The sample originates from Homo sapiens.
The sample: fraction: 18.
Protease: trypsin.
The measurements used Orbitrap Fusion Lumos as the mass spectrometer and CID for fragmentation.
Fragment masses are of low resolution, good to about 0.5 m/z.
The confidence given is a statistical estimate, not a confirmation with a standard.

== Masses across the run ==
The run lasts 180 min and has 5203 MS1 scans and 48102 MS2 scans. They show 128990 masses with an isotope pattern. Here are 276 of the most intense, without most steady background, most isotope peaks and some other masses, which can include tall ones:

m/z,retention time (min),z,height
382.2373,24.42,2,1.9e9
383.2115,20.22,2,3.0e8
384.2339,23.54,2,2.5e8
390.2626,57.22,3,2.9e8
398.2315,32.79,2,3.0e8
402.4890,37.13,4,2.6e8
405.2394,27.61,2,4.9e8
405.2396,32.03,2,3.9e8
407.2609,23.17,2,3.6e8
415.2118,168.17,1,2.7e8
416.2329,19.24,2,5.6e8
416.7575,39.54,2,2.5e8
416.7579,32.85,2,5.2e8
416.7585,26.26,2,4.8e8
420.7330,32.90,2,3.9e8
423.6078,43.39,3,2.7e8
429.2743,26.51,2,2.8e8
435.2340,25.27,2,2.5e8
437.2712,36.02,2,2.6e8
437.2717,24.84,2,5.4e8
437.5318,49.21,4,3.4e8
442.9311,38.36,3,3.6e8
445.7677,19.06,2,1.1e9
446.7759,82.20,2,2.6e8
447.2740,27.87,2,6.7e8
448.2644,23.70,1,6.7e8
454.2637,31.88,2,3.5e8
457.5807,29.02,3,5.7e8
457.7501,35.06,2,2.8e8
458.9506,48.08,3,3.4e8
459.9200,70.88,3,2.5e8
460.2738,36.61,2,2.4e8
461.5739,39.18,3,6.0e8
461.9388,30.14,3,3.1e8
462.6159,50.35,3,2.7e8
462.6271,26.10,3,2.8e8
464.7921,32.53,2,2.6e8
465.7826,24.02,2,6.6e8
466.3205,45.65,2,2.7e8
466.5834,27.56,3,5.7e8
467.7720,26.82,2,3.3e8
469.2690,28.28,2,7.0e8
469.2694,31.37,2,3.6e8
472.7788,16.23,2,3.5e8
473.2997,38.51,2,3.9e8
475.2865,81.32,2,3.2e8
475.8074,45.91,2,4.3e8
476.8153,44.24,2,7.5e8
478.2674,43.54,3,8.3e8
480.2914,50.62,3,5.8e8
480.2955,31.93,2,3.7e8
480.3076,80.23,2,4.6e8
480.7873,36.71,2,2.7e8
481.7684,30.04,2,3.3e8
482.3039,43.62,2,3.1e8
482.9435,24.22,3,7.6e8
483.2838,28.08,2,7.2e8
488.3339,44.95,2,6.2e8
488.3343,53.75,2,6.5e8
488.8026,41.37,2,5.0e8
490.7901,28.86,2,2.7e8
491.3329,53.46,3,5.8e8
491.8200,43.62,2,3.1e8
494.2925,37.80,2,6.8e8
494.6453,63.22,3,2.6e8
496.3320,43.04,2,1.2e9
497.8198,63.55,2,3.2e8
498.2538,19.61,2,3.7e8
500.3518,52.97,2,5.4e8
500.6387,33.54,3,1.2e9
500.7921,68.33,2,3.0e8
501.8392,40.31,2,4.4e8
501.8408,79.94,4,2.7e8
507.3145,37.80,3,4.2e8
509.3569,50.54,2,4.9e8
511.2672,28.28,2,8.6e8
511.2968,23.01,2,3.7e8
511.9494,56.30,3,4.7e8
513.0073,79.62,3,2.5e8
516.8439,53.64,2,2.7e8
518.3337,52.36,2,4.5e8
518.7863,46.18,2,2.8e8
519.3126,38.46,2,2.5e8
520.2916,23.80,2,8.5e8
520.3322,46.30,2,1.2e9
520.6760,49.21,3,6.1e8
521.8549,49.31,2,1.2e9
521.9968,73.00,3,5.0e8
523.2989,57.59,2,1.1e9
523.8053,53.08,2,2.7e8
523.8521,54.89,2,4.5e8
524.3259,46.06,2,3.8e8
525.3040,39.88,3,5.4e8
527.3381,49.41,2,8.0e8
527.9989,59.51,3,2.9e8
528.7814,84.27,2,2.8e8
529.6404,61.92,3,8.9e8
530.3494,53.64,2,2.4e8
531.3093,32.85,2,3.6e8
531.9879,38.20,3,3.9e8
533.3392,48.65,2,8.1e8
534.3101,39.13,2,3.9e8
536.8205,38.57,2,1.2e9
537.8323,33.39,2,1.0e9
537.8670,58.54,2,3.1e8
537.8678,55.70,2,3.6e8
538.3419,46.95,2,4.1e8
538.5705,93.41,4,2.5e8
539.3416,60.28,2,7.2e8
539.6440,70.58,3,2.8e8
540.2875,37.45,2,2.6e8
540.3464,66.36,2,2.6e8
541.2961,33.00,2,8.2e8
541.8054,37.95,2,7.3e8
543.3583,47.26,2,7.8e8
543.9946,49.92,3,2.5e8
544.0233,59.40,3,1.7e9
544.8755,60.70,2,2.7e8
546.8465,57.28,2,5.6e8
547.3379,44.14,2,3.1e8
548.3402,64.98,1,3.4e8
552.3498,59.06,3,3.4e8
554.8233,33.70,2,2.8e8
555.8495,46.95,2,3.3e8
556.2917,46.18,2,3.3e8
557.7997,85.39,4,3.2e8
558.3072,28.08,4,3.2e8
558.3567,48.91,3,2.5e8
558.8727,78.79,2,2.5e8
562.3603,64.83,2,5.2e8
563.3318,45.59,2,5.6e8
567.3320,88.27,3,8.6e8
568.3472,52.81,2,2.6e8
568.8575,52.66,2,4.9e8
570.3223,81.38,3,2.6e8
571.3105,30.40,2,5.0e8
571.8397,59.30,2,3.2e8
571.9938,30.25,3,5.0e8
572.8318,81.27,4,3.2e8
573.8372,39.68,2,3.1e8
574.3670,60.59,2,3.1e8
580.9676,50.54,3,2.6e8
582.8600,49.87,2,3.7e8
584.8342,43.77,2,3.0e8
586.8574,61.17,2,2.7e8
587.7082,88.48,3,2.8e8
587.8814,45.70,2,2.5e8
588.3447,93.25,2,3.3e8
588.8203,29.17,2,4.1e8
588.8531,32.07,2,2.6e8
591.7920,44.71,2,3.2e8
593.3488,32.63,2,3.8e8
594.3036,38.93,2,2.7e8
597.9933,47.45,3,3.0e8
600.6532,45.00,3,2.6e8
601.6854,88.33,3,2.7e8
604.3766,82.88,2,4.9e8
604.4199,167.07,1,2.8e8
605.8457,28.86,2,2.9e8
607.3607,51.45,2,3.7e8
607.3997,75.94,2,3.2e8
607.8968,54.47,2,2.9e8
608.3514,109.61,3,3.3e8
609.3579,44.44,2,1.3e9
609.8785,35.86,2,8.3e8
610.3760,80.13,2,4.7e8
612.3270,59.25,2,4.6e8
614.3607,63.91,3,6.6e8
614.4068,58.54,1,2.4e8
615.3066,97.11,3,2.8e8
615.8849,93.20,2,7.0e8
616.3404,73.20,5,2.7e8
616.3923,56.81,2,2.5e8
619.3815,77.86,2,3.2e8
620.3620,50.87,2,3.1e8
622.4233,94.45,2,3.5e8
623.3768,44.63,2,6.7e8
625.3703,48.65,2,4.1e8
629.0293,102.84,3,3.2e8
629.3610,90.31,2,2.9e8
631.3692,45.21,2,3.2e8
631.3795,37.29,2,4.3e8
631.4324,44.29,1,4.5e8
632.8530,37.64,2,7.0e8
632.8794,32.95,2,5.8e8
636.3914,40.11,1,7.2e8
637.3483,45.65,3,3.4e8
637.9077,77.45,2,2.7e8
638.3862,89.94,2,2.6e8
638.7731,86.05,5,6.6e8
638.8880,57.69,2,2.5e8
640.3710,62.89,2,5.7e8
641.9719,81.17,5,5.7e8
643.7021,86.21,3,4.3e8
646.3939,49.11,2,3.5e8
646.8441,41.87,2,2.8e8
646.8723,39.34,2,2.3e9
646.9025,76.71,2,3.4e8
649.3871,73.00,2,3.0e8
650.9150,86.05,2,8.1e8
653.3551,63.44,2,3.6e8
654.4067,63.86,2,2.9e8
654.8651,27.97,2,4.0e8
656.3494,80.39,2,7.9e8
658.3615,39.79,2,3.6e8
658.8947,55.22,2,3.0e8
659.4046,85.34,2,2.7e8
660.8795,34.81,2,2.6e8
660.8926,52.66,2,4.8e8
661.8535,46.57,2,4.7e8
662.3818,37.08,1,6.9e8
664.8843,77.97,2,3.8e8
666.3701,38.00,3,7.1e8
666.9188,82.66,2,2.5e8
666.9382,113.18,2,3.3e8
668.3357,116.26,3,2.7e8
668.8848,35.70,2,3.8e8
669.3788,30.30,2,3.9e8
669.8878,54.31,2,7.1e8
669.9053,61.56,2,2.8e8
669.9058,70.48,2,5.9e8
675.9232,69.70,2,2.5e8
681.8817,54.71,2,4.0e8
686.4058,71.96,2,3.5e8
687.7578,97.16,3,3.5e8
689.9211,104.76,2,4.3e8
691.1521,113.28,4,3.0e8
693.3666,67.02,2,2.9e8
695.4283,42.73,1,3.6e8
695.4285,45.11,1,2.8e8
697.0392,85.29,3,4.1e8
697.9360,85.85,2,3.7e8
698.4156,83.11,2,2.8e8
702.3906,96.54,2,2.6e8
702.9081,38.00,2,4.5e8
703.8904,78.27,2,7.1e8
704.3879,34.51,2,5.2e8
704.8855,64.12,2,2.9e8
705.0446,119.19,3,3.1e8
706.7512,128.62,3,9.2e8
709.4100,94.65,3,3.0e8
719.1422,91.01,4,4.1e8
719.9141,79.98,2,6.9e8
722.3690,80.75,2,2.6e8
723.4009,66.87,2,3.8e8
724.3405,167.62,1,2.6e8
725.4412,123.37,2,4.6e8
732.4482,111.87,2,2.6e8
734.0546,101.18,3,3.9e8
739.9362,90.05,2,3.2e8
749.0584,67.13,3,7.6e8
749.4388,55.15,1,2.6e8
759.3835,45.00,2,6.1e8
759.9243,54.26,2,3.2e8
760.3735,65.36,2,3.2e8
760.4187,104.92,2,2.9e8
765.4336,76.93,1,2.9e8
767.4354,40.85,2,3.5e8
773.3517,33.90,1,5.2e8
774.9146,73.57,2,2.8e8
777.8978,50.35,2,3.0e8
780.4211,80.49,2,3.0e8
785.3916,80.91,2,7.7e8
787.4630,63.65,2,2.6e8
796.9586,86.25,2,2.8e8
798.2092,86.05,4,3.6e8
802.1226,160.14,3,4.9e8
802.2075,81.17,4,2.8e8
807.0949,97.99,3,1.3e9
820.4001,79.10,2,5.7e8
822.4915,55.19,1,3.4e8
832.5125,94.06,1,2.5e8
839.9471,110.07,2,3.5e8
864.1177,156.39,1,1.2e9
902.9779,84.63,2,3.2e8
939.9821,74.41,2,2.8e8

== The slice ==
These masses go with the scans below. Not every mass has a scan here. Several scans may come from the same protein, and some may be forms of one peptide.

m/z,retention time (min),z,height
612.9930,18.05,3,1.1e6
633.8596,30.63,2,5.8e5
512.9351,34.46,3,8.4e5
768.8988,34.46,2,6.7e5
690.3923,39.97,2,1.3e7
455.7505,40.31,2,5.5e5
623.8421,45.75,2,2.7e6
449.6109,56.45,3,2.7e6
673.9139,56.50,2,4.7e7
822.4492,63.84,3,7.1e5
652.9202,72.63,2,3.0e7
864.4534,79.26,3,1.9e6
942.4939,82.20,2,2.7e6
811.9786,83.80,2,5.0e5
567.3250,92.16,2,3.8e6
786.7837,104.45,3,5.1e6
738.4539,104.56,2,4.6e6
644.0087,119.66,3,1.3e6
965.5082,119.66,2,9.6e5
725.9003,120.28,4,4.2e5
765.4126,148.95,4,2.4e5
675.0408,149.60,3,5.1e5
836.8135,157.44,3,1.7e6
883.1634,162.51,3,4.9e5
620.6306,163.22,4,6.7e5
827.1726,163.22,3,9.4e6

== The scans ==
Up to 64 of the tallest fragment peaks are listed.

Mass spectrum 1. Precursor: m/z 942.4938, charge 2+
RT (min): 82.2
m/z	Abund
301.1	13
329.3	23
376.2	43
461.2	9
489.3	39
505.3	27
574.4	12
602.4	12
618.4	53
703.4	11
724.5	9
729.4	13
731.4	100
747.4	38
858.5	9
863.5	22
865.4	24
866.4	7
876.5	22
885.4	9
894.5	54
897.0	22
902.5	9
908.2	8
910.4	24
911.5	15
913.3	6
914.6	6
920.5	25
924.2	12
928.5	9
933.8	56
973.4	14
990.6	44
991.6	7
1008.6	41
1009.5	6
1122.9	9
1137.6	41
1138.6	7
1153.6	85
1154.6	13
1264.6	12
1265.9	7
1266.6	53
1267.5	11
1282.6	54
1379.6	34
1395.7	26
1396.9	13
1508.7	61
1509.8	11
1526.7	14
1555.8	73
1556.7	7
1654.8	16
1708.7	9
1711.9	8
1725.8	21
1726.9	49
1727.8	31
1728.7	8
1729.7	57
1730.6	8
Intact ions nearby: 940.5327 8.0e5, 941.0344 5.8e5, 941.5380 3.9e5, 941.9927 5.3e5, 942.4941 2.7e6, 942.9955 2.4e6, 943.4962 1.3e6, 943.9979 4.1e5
Matched peaks: y1 (376.2) | y2 (505.3) | y3 (618.4) | y4 (747.4) | y6 (990.6) | y7 (1153.6) | y8 (1282.6) | y9 (1395.7) | y10 (1555.8) | b1 (329.3) | b2 (489.3) | b3 (602.4) | b4 (731.4) | b5 (894.5) | b6 (1008.6) | b7 (1137.6) | b8 (1266.6) | b9 (1379.6) | b10 (1508.7) | y4-H2O (729.4) | y5-H2O (858.5) | y6-NH3 (973.4) | y8-H2O (1264.6) | a1 (301.1) | a2 (461.2) | a3 (574.4) | a4 (703.4) | y5 or b5-H2O (876.5) | prec-H2O++ (933.8) | b6 iso1 (1009.5) | b7 iso1 (1138.6) | y7 iso1 (1154.6) | b8 iso1 (1267.5) | y9 iso1 (1396.9) | b10 iso1 (1509.8) | y10 iso1 (1556.7)
What it could be:
  (tmt)-VC(cam)LEYNEELEK(tmt), 99%

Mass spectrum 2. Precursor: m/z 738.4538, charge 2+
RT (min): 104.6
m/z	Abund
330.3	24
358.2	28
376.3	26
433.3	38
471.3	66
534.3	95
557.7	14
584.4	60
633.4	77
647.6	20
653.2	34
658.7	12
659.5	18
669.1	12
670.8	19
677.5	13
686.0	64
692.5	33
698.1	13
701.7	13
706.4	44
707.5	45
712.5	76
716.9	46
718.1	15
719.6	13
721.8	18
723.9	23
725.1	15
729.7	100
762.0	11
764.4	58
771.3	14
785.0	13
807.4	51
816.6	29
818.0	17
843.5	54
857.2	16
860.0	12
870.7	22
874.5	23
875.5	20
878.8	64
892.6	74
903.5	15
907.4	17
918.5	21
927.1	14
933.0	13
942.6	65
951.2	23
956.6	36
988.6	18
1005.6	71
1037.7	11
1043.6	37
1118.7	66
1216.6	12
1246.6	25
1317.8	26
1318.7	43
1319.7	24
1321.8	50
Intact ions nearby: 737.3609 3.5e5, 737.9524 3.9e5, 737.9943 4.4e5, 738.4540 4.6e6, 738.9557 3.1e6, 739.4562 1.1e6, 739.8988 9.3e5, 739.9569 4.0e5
Matched peaks: y1 (376.3) | y2 (433.3) | y3 (534.3) | y4 (633.4) | y5 (764.4) | y6 (892.6) | y7 (1005.6) | y8 (1118.7) | b1 (358.2) | b2 (471.3) | b3 (584.4) | b4 (712.5) | b5 (843.5) | b6 (942.6) | b7 (1043.6) | y6-H2O (874.5) | y7-NH3 (988.6) | a1 (330.3) | prec-H2O++ (729.7)
What it could be:
  (tmt)-QLLQMVTGK(tmt), 99%

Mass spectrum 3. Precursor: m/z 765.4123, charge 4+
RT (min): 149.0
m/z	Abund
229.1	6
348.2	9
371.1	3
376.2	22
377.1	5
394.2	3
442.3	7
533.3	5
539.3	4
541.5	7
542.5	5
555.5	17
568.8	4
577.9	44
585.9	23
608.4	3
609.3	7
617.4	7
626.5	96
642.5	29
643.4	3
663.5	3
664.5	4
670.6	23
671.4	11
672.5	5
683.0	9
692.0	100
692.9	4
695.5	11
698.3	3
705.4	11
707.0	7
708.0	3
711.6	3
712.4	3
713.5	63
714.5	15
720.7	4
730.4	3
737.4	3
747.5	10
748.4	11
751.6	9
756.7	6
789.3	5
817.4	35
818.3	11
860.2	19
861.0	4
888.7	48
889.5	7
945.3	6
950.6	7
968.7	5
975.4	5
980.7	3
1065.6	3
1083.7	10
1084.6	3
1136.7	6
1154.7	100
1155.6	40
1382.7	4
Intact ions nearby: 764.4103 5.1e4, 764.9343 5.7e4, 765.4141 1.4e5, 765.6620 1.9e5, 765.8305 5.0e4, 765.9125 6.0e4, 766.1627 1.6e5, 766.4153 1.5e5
Matched peaks: no ion series assigned
What it could be: none found

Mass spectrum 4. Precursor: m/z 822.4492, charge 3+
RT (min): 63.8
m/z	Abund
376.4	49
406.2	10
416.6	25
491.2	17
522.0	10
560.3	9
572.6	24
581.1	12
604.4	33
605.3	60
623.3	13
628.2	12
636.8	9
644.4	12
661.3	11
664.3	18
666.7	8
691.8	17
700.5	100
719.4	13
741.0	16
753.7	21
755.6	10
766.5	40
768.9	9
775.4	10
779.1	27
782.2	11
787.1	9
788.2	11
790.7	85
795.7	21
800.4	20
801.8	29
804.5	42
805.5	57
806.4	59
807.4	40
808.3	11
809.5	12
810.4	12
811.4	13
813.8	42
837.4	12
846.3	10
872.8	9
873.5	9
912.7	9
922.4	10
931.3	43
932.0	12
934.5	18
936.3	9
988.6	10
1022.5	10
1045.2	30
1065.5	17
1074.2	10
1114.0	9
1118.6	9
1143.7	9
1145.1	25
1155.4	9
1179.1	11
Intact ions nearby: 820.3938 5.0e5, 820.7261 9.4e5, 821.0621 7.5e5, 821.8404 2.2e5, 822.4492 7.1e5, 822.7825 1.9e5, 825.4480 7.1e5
Matched peaks: y1 (376.4) | y2 (491.2) | y3 (604.4) | y4 (719.4) | y5 (806.4) | y6 (934.5) | y7 (1065.5) | y9++ (661.3) | b6 (1143.7) | b7++ (636.8) | b8++ (700.5) | b11++ (873.5) | b12++ (931.3) | b14++ (1045.2)
What it could be:
  (tmt)-EK(tmt)DLAQQQMQSDLDK(tmt) as its M+1 isotope, 99%

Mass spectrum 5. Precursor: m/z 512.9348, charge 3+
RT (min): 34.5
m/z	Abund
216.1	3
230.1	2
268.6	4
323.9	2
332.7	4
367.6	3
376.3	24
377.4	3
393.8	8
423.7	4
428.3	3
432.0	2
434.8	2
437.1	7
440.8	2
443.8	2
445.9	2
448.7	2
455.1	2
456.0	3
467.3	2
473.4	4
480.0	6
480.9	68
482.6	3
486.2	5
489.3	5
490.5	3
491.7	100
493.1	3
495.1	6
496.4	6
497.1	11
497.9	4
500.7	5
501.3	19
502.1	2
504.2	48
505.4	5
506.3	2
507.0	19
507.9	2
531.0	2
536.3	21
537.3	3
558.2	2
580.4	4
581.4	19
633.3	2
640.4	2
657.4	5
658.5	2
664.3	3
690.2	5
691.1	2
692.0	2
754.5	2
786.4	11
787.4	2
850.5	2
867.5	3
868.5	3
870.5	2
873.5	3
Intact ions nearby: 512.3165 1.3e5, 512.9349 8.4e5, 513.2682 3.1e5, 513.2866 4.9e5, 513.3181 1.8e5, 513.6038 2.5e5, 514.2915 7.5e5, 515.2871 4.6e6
Matched peaks: y1 (376.3) | y2 (536.3) | y3 (664.3) | y5++ (440.8) | b2 (489.3) | b4 (657.4) | b5 (786.4) | b5++ (393.8) | b6 (873.5) | b7++ (501.3) | b8++ or y8-H2O++ (581.4) | prec-H2O+++ (507.0) | y1 iso1 (377.4) | y2 iso1 (537.3) | b4 iso1 (658.5) | b5 iso1 (787.4)
What it could be:
  (tmt)-QMPAESQC(cam)K(tmt), 99%

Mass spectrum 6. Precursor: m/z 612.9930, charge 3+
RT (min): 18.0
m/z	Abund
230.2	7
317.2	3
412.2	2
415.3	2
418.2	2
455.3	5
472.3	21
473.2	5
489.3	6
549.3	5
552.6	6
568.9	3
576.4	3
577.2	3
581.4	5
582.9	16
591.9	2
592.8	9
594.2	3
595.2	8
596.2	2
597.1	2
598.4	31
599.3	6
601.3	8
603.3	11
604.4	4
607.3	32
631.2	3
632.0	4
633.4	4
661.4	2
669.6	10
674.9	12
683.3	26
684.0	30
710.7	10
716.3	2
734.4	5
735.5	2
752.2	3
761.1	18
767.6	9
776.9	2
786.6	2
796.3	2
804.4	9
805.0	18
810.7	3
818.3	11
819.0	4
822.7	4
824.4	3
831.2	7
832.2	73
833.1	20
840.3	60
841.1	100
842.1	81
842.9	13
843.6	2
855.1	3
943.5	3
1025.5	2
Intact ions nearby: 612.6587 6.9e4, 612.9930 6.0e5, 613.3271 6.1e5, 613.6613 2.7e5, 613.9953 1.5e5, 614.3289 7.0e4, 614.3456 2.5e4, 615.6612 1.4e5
Matched peaks: y4 (472.3) | y7 (943.5) | y12++ (710.7) | y13++ (761.1) | b1 (317.2) | b2 (418.2) | b3 (489.3) | b4 (576.4) | b5 (633.4) | b6 (734.4) | b10++ (683.3) | b12++ (767.6) | b13++ (832.2) | b6-H2O (716.3) | prec-H2O+++ (607.3) | y4 iso1 (473.2) | b6 iso1 (735.5)
What it could be:
  (tmt)-STASGTC(cam)GGK(tmt)PAER, 99%

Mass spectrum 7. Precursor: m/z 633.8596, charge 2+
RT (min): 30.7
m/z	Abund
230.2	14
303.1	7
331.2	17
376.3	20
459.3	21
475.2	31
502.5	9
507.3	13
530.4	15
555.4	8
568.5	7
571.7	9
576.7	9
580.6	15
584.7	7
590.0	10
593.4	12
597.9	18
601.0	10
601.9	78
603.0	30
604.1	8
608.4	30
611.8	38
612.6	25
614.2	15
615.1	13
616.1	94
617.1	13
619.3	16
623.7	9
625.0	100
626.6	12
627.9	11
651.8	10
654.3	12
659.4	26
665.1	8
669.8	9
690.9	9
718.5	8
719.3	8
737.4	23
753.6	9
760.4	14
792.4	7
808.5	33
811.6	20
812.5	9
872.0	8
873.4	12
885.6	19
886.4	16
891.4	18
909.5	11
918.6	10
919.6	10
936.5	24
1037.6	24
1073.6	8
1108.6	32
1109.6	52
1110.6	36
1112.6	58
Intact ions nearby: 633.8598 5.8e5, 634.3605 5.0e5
Matched peaks: y1 (376.3) | y2 (507.3) | y3 (608.4) | y4 (737.4) | y5 (808.5) | y6 (936.5) | b1 (331.2) | b2 (459.3) | b3 (530.4) | b4 (659.4) | b5 (760.4) | b6 (891.4) | y4-H2O (719.3) | b6-H2O (873.4) | a1 (303.1) | prec-H2O++ (625.0)
What it could be:
  (tmt)-TQAETMK(tmt), 99%

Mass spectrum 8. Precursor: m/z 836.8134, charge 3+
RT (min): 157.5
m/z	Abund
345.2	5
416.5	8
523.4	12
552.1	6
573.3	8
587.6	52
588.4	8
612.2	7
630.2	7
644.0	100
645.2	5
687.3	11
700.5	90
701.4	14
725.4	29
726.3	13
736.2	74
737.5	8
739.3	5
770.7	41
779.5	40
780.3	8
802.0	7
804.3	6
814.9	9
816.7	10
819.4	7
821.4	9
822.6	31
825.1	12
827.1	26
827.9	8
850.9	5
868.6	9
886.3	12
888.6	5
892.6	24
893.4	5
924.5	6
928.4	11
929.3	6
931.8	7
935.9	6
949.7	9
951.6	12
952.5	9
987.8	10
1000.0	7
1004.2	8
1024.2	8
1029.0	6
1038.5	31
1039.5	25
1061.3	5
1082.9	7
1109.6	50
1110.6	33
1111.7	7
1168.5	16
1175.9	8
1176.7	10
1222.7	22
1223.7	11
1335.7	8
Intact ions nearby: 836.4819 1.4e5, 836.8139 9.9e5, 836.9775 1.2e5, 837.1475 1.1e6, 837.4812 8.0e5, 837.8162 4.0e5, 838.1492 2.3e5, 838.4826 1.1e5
Matched peaks: y5 (725.4) | y7 (951.6) | y8 (1038.5) | y9 (1109.6) | y10 (1222.7) | y10++ (612.2) | y11 (1335.7) | y17++ (1082.9) | b1 (345.2) | b5++ (523.4) | b6++ (552.1) | b7++ (587.6) | b8++ (644.0) | b9++ (700.5) | b10++ (736.2) | b11++ (779.5) | b13++ (892.6) | b14++ (949.7) | y6-NH3 (821.4) | b11-H2O++ (770.7) | b12-H2O++ (827.1) | y5 iso1 (726.3) | y7 iso1 (952.5) | y8 iso1 (1039.5) | y9 iso1 (1110.6) | y10 iso1 (1223.7)
What it could be:
  (tmt)-DK(tmt)ELTGALIASLINC(cam)YIR, 99%

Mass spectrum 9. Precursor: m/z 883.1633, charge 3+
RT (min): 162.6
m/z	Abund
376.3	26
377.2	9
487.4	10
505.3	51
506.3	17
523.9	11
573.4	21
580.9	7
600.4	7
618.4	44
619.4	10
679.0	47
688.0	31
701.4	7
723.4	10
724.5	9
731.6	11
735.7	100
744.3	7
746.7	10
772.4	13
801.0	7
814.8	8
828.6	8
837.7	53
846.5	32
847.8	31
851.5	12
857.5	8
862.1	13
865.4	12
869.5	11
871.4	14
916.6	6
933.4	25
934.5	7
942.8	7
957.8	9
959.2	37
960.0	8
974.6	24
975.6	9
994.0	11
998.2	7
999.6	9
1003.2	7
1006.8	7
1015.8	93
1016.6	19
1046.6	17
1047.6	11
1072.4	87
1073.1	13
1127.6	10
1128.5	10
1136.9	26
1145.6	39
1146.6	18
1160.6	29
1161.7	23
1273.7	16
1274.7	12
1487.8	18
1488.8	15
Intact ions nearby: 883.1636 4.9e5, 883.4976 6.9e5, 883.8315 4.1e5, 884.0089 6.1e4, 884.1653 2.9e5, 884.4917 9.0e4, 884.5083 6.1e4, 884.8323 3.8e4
Matched peaks: y1 (376.3) | y2 (505.3) | y3 (618.4) | y5 (846.5) | y6 (974.6) | y7 (1160.6) | y7++ (580.9) | b5 (723.4) | b7 (933.4) | b8 (1046.6) | b8++ (523.9) | b9++ (573.4) | b12 (1487.8) | b12++ (744.3) | b13++ (837.7) | b15++ (959.2) | b16++ (1015.8) | b17++ (1072.4) | y3-H2O (600.4) | b12-H2O++ (735.7) | b16-H2O++ (1006.8) | b11-H2O++ or y9-H2O++ (679.0) | y9++ or b11++ (688.0) | b13-H2O++ or y5-H2O (828.6) | b9-H2O or b18-H2O++ (1127.6) | b18++ or y17-H2O++ (1136.9) | b9 or y17++ (1145.6) | b10 or y8 (1273.7) | y1 iso1 (377.2) | y2 iso1 (506.3) | y3 iso1 (619.4) | b7 iso1 (934.5) | y6 iso1 (975.6) | b8 iso1 (1047.6) | y7 iso1 (1161.7) | b12 iso1 (1488.8)
What it could be:
  (tmt)-AGYSDPILVQTLWQDIIEK(tmt), 99%

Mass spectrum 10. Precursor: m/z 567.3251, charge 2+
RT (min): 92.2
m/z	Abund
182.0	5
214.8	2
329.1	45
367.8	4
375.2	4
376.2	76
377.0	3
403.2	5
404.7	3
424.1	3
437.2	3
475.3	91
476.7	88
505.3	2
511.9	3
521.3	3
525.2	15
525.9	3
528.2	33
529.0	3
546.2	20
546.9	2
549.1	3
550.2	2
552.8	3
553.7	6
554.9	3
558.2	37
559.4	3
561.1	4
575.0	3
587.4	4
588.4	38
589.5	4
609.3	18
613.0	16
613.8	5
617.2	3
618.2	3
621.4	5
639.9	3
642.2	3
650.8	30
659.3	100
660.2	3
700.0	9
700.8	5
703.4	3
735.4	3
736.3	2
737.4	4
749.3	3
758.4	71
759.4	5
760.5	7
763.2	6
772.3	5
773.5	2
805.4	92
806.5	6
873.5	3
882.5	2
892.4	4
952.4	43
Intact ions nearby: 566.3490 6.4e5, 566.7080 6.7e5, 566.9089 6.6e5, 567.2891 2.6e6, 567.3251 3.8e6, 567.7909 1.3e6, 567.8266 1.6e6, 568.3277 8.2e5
Matched peaks: y2 (475.3) | y3 (588.4) | y6 (873.5) | b5 (546.2) | b5-H2O (528.2) | y1 or b3 (376.2) | y4 or b6 (659.3) | y5 or b7 (758.4) | prec-H2O++ (558.2) | b5-H2O iso1 (529.0) | y3 iso1 (589.5)
What it could be:
  (ac)-MSDVAIVK(tmt), 98%

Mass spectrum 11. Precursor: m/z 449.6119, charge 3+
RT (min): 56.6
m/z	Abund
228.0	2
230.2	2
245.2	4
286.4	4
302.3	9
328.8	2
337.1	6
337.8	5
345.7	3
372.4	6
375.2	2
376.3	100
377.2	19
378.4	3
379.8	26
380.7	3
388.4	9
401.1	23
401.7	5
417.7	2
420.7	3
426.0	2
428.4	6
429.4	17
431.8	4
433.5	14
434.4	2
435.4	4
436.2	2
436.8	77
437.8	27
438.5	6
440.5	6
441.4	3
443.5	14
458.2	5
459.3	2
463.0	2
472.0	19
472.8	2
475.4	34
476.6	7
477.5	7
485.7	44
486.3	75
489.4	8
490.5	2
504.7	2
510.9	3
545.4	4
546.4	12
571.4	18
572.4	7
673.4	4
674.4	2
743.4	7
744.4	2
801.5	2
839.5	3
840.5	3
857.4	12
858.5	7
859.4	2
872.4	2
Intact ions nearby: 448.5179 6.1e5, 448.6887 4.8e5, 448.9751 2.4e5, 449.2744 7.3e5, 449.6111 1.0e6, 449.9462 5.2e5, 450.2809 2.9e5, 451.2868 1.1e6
Matched peaks: y1 (376.3) | y2 (475.4) | y3 (546.4) | b3 (545.4) | b4 (673.4) | b5 (801.5) | b5++ (401.1) | b6 (872.4) | b6++ (436.8) | b7++ (486.3) | y1 iso1 (377.2)
What it could be:
  (tmt)-MLAQQAVK(tmt), 99%

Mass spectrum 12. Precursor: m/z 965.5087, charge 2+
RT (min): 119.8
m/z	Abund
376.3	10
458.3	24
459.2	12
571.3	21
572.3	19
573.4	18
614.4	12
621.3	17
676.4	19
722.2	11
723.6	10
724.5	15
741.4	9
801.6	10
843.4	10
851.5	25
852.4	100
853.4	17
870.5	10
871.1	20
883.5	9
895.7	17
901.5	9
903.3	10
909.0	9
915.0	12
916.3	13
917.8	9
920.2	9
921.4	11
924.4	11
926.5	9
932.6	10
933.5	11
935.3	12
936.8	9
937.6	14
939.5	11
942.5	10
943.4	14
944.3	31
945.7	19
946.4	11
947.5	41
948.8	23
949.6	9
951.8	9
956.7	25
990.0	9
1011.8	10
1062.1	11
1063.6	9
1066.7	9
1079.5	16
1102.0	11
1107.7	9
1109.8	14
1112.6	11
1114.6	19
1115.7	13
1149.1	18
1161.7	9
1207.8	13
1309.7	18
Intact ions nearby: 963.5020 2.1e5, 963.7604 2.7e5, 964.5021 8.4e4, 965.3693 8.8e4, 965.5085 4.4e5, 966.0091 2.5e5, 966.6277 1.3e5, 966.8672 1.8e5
Matched peaks: y1 (376.3) | y5 (851.5) | y9 (1309.7) | b3 (621.3) | b4 (722.2) | b7 (1079.5) | prec-H2O++ (956.7)
What it could be:
  (tmt)-EFDTNGWQLFSK(tmt), 90%

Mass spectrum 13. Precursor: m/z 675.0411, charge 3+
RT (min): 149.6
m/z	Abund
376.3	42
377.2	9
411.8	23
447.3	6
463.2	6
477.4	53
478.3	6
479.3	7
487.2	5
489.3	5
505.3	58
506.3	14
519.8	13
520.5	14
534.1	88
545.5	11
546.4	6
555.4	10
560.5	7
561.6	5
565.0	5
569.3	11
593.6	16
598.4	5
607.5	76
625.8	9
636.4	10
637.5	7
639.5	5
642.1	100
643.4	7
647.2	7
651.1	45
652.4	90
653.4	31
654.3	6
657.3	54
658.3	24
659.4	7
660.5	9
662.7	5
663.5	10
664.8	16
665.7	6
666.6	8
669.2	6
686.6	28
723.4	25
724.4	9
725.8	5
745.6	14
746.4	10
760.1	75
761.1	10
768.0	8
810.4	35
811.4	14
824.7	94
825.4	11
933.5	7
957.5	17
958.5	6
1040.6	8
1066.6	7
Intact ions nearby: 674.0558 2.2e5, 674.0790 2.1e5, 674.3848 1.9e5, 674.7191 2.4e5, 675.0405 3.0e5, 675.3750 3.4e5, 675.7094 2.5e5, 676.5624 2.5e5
Matched peaks: y1 (376.3) | y2 (505.3) | y3 (652.4) | y4 (723.4) | y5 (810.4) | y6 (957.5) | y6++ (479.3) | b5++ (411.8) | b6++ (477.4) | b7 (1066.6) | b7++ (534.1) | b8++ (607.5) | b9++ (651.1) | b10++ (686.6) | b11++ (760.1) | b12++ (824.7) | y2-H2O (487.2) | b8-H2O++ (598.4) | b9-H2O++ (642.1) | y1 iso1 (377.2) | y2 iso1 (506.3) | y3 iso1 (653.4) | y4 iso1 (724.4) | y5 iso1 (811.4) | y6 iso1 (958.5)
What it could be:
  (tmt)-QHVLDMLFSAFEK(tmt), 99%

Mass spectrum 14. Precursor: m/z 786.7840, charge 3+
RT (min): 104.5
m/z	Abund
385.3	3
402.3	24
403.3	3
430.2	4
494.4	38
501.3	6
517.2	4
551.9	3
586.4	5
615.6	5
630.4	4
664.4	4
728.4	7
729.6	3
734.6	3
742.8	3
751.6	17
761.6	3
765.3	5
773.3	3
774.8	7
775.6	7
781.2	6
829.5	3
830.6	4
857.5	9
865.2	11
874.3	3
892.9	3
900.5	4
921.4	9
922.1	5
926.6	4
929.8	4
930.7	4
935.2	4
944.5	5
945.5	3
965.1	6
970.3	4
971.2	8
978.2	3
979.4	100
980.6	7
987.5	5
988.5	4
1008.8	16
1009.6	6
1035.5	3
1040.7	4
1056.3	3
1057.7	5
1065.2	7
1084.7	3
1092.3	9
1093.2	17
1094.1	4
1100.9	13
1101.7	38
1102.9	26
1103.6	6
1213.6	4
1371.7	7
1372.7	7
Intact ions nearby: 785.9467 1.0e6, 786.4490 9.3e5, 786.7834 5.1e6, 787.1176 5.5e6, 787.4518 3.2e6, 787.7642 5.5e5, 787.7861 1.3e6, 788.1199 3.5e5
Matched peaks: y3 (402.3) | y4 (517.2) | y5 (630.4) | y6++ (494.4) | y11++ (751.6) | y15++ (965.1) | y16++ (1008.8) | b2 (430.2) | b3 (501.3) | b5 (728.4) | b6 (857.5) | b7 (944.5) | b8 (1057.7) | b11 (1371.7) | b12++ (865.2) | b14++ (979.4) | b16++ (1092.3) | b7-H2O (926.6) | y3 iso1 (403.3) | b7 iso1 (945.5)
What it could be:
  (tmt)-LSALNESLAQDK(tmt)LDLNR, 99%

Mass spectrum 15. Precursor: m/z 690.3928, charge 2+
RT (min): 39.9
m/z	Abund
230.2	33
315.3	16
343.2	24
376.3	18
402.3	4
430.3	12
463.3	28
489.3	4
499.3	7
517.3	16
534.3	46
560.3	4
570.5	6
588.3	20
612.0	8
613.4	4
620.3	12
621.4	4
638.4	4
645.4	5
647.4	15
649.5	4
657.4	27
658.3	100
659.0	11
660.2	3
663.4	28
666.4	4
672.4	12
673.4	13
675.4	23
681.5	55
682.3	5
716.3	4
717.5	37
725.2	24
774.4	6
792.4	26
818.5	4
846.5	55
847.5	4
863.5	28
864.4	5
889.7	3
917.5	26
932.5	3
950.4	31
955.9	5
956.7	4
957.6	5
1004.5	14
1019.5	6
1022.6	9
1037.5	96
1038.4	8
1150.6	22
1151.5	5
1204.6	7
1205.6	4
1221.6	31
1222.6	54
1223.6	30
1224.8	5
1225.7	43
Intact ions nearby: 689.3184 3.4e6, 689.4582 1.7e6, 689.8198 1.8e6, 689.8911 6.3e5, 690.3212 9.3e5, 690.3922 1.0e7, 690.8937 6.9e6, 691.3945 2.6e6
Matched peaks: y1 (376.3) | y2 (463.3) | y3 (534.3) | y4 (663.4) | y5 (792.4) | y6 (863.5) | y7 (950.4) | y8 (1037.5) | b1 (343.2) | b2 (430.3) | b3 (517.3) | b4 (588.3) | b5 (717.5) | b6 (846.5) | b7 (917.5) | b8 (1004.5) | y4-H2O (645.4) | y5-H2O (774.4) | y7-H2O (932.5) | y8-H2O (1019.5) | b3-H2O (499.3) | a1 (315.3) | a2 (402.3) | a3 (489.3) | a4 (560.3) | a6 (818.5) | prec-H2O++ (681.5) | b6 iso1 (847.5) | y6 iso1 (864.4) | y8 iso1 (1038.4)
What it could be:
  (tmt)-LSSAEEASK(tmt), 99%

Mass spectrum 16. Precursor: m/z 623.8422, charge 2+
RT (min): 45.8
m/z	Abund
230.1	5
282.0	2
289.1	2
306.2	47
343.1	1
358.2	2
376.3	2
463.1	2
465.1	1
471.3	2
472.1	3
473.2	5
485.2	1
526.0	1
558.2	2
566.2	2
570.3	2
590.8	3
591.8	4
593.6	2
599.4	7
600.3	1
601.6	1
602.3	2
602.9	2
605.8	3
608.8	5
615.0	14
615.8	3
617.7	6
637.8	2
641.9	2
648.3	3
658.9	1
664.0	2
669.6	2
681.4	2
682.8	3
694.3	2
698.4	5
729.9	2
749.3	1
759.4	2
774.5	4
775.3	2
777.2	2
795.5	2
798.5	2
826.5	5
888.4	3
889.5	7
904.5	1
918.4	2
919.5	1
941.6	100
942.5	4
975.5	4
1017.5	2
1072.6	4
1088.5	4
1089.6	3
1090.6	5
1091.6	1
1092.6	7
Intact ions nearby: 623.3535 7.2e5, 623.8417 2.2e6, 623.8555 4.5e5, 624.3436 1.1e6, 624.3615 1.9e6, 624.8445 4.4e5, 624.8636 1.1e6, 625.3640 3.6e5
Matched peaks: y2 (306.2) | y5 (648.3) | y7 (889.5) | b1 (358.2) | b3 (599.4) | b4 (698.4) | b5 (826.5) | b6 (941.6) | b7 (1072.6) | y2-NH3 (289.1) | b4-NH3 (681.4) | prec-H2O++ (615.0) | b3 iso1 (600.3) | b6 iso1 (942.5)
What it could be:
  (tmt)-QLQVQDMR, 99%

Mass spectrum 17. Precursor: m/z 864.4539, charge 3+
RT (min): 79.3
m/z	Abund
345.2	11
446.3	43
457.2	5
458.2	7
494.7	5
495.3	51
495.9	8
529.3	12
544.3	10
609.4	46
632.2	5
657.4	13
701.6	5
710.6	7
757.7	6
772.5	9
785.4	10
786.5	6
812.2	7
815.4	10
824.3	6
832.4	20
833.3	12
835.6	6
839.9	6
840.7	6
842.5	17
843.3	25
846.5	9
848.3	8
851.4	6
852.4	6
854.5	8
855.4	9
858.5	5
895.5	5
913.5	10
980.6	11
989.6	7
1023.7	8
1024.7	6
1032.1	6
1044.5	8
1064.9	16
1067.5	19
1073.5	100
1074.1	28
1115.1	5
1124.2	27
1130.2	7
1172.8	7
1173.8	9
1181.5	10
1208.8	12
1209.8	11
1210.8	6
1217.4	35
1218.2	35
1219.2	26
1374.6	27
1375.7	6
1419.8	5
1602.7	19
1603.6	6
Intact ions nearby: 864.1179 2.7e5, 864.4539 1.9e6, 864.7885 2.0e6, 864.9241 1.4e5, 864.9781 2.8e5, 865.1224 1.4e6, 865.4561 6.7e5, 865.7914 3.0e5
Matched peaks: y4 (446.3) | y6 (632.2) | y7 (989.6) | y7++ (495.3) | y9++ (609.4) | y11 (1419.8) | y11++ (710.6) | y13++ (839.9) | y16++ (1032.1) | y17++ (1067.5) | y18++ (1124.2) | b1 (345.2) | b2 (458.2) | b3 (529.3) | b4 (657.4) | b5 (785.4) | b6 (913.5) | b7 (1044.5) | b10 (1374.6) | b12 (1602.7) | b13++ (980.6) | b15++ (1073.5) | b16++ (1130.2) | b17++ (1173.8) | y18-H2O++ (1115.1) | prec-H2O+++ (858.5) | b5 iso1 (786.5) | b10 iso1 (1375.7) | b12 iso1 (1603.6)
What it could be:
  (tmt)-DLAQQQMQSDLDK(tmt)ADLSAR, 99%

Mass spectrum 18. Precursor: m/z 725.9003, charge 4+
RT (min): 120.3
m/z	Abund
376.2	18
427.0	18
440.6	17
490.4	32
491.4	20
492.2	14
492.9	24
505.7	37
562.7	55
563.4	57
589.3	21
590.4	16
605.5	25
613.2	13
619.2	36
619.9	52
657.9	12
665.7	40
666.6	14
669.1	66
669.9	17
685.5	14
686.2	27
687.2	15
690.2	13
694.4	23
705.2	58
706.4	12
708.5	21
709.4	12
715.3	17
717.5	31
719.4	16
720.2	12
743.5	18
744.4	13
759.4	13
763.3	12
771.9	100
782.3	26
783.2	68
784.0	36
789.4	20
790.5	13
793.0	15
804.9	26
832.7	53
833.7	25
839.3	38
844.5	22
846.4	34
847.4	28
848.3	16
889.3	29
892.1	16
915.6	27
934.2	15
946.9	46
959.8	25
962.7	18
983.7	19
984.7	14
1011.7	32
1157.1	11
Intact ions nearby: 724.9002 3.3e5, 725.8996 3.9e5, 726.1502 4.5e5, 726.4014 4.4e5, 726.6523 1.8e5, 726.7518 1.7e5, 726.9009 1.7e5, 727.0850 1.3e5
Matched peaks: y1 (376.2) | y2 (490.4) | y3 (589.3) | y5 (789.4) | y6 (846.4) | y7 (983.7) | y12++ (783.2) | y13++ (832.7) | y14++ (889.3) | y15++ (946.9) | b5 (686.2) | b6 (743.5) | b8++ (505.7) | b9++ (562.7) | b10++ (619.2) | b11++ (669.1) | b13++ (782.3) | b14++ (839.3) | b16++ (959.8) | b5 iso1 (687.2) | y5 iso1 (790.5) | y7 iso1 (984.7)
What it could be:
  (tmt)-AAAWGGHEDIVLNLLQHGAEVNK(tmt), 99%

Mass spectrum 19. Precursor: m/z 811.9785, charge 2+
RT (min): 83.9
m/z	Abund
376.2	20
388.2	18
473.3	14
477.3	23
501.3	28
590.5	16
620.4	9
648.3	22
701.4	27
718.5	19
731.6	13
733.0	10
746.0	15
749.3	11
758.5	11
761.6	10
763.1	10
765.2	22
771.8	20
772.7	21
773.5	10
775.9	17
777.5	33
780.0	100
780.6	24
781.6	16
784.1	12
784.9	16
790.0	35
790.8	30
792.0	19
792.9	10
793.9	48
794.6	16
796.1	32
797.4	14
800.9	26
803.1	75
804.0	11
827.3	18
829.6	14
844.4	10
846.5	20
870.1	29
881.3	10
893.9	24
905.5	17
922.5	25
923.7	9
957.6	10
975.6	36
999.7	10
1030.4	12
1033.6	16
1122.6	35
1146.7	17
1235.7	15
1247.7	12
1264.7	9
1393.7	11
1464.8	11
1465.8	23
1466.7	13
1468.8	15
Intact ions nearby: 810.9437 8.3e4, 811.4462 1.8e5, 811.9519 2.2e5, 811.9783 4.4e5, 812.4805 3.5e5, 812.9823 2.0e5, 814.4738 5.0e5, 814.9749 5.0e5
Matched peaks: y1 (376.2) | y2 (477.3) | y3 (590.5) | y4 (718.5) | y5 (846.5) | y6 (975.6) | y7 (1122.6) | y8 (1235.7) | b2 (388.2) | b3 (501.3) | b4 (648.3) | b5 (777.5) | b6 (905.5) | b7 (1033.6) | b8 (1146.7) | b9 (1247.7) | y4-NH3 (701.4) | y6-H2O (957.6) | a3 (473.3) | a4 (620.4) | prec-H2O++ (803.1)
What it could be:
  (tmt)-SALFEQQLTK(tmt), 99%

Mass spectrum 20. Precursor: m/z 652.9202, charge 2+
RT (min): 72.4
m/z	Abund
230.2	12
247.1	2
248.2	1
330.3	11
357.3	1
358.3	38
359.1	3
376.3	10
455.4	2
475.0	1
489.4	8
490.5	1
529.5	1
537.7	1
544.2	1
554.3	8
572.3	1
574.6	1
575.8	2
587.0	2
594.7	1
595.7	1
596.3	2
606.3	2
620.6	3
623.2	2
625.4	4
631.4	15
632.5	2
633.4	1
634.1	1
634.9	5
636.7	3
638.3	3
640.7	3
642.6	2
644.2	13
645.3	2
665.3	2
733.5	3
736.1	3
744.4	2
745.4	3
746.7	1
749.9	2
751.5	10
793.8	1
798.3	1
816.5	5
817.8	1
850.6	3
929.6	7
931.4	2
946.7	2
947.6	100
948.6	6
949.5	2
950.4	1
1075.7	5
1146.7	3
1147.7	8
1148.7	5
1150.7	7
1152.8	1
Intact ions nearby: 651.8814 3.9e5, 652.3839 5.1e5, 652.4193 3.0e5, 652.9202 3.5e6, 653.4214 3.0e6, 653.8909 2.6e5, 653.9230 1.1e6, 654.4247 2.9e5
Matched peaks: y1 (376.3) | y2 (489.4) | y4 (751.5) | y5 (850.6) | y6 (947.6) | b1 (358.3) | b3 (554.3) | b5 (816.5) | b6 (929.6) | y4-H2O (733.5) | a1 (330.3) | a4 (625.4) | prec-H2O++ (644.2) | b1 iso1 (359.1) | y2 iso1 (490.5) | y6 iso1 (948.6)
What it could be:
  (tmt)-QPVVYLK(tmt), 90%

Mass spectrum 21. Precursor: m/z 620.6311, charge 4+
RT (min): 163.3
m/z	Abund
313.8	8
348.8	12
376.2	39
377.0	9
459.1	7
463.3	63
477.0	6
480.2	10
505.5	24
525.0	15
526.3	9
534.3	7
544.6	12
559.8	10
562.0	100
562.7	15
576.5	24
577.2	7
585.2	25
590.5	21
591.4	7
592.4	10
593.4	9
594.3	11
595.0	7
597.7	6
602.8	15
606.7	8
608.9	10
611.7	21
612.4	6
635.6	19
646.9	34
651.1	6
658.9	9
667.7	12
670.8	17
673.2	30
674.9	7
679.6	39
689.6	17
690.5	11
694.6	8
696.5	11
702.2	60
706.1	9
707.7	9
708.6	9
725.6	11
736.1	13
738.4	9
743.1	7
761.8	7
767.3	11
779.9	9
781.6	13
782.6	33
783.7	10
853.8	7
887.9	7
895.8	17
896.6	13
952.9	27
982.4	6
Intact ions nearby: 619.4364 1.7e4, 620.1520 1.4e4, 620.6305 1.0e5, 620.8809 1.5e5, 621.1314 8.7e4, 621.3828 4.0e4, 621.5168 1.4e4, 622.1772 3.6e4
Matched peaks: y1 (376.2) | y2 (463.3) | y3 (576.5) | y4 (689.6) | y6++ (459.1) | y10++ (651.1) | y11++ (679.6) | y12++ (736.1) | b5 (696.5) | b9++ (562.0) | b10++ (590.5) | b11++ (646.9) | b14++ (782.6) | b17++ (952.9) | y1 iso1 (377.0)
What it could be:
  (tmt)-GPQLAAQNLGISLANLLLSK(tmt), 99%

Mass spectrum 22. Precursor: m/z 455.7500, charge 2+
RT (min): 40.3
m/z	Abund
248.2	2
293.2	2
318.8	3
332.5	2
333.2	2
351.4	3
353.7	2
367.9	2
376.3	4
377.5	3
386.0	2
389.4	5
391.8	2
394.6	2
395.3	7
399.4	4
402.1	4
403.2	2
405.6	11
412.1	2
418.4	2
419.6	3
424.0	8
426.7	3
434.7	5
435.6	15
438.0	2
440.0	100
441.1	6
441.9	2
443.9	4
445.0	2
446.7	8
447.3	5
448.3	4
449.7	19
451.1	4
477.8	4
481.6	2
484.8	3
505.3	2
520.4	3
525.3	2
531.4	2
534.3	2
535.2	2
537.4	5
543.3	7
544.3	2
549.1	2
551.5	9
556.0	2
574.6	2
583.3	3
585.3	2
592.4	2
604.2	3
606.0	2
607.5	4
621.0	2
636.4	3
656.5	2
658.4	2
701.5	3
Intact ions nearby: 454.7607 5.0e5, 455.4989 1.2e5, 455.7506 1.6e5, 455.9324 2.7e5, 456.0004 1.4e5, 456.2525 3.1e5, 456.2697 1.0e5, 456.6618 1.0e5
Matched peaks: no ion series assigned
What it could be: not identified

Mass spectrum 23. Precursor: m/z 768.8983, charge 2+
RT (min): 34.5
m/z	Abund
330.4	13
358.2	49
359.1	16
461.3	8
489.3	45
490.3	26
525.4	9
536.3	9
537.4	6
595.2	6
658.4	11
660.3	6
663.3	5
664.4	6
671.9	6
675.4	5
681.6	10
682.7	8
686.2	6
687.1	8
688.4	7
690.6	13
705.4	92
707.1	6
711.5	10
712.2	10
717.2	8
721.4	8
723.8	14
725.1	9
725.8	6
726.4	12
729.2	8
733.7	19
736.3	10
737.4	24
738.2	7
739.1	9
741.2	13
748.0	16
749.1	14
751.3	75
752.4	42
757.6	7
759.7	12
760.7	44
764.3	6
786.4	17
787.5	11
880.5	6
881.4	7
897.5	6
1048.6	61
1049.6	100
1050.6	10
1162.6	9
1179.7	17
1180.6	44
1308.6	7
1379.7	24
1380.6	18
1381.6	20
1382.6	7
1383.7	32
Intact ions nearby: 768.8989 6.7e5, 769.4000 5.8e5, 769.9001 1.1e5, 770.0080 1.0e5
The same neutral mass as scan 5, in a different charge state and at about the same time. Recurring here: scan 5's b2, b5, y2 and y3.
Matched peaks: y2 (536.3) | y3 (664.4) | y4 (751.3) | y5 (880.5) | y7 (1048.6) | y8 (1179.7) | b1 (358.2) | b2 (489.3) | b5 (786.4) | y8-NH3 (1162.6) | a1 (330.4) | a2 (461.3) | b1 iso1 (359.1) | y4 iso1 (752.4) | b5 iso1 (787.5)
What it could be:
  (tmt)-QMPAESQC(cam)K(tmt), 99%

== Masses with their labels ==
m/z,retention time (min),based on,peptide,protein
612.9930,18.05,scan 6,(tmt)-STASGTC(cam)GGK(tmt)PAER,RTL10
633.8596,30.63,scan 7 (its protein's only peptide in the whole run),(tmt)-TQAETMK(tmt),GORAB (rests on one peptide)
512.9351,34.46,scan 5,(tmt)-QMPAESQC(cam)K(tmt),ANKRD50
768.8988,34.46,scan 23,(tmt)-QMPAESQC(cam)K(tmt),ANKRD50
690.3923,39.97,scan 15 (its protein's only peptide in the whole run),(tmt)-LSSAEEASK(tmt),FRA10AC1 (rests on one peptide)
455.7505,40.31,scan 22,unassigned,-
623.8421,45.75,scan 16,(tmt)-QLQVQDMR,CROCC
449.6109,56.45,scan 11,(tmt)-MLAQQAVK(tmt),RPN2
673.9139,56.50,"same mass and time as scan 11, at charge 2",(tmt)-MLAQQAVK(tmt),RPN2
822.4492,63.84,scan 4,(tmt)-EK(tmt)DLAQQQMQSDLDK(tmt) as its M+1 isotope,CROCC
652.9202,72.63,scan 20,(tmt)-QPVVYLK(tmt),GTF2F2
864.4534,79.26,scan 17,(tmt)-DLAQQQMQSDLDK(tmt)ADLSAR,CROCC
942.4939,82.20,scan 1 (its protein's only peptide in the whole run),(tmt)-VC(cam)LEYNEELEK(tmt),CINP (rests on one peptide)
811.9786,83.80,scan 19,(tmt)-SALFEQQLTK(tmt),RTL10
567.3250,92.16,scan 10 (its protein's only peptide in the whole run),(ac)-MSDVAIVK(tmt),AKT1 (rests on one peptide)
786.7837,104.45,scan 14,(tmt)-LSALNESLAQDK(tmt)LDLNR,CROCC
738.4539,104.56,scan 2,(tmt)-QLLQMVTGK(tmt),SENP1
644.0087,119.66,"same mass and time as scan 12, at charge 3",(tmt)-EFDTNGWQLFSK(tmt),SENP1
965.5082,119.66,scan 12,(tmt)-EFDTNGWQLFSK(tmt),SENP1
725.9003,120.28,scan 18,(tmt)-AAAWGGHEDIVLNLLQHGAEVNK(tmt),ANKRD50
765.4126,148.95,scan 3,unassigned,-
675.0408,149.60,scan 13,(tmt)-QHVLDMLFSAFEK(tmt),GTF2F2
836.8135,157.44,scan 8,(tmt)-DK(tmt)ELTGALIASLINC(cam)YIR,NUP155
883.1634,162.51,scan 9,(tmt)-AGYSDPILVQTLWQDIIEK(tmt),NUP155
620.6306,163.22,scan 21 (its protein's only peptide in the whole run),(tmt)-GPQLAAQNLGISLANLLLSK(tmt),HMBS (rests on one peptide)
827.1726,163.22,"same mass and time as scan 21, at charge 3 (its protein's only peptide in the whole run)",(tmt)-GPQLAAQNLGISLANLLLSK(tmt),HMBS (rests on one peptide)

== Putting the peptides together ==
- Scans 2 and 12: 2 peptides of Sentrin-specific protease 1 (SENP1, Q9P0U3). These scans cover residues 196-204 and 578-589 of its 644 residues.
- Scans 4, 14, 16 and 17: 4 peptides of Rootletin (CROCC, Q5TZA2). These scans cover residues 378-398, 532-539 and 741-757 of its 2017 residues.
- Scans 5, 18 and 23: 2 peptides of Ankyrin repeat domain-containing protein 50 (ANKRD50, Q9ULJ7). These scans cover residues 650-672 and 1321-1329 of its 1429 residues.
- Scans 6 and 19: 2 peptides of Protein Bop (RTL10, Q7L3V2). These scans cover residues 66-79 and 252-261 of its 364 residues.
- Scans 8 and 9: 2 peptides of Nuclear pore complex protein Nup155 (NUP155, O75694). These scans cover residues 830-847 and 1209-1227 of its 1391 residues.
- Scans 13 and 20: 2 peptides of General transcription factor IIF subunit 2 (GTF2F2, P13984). These scans cover residues 181-193 and 208-214 of its 249 residues.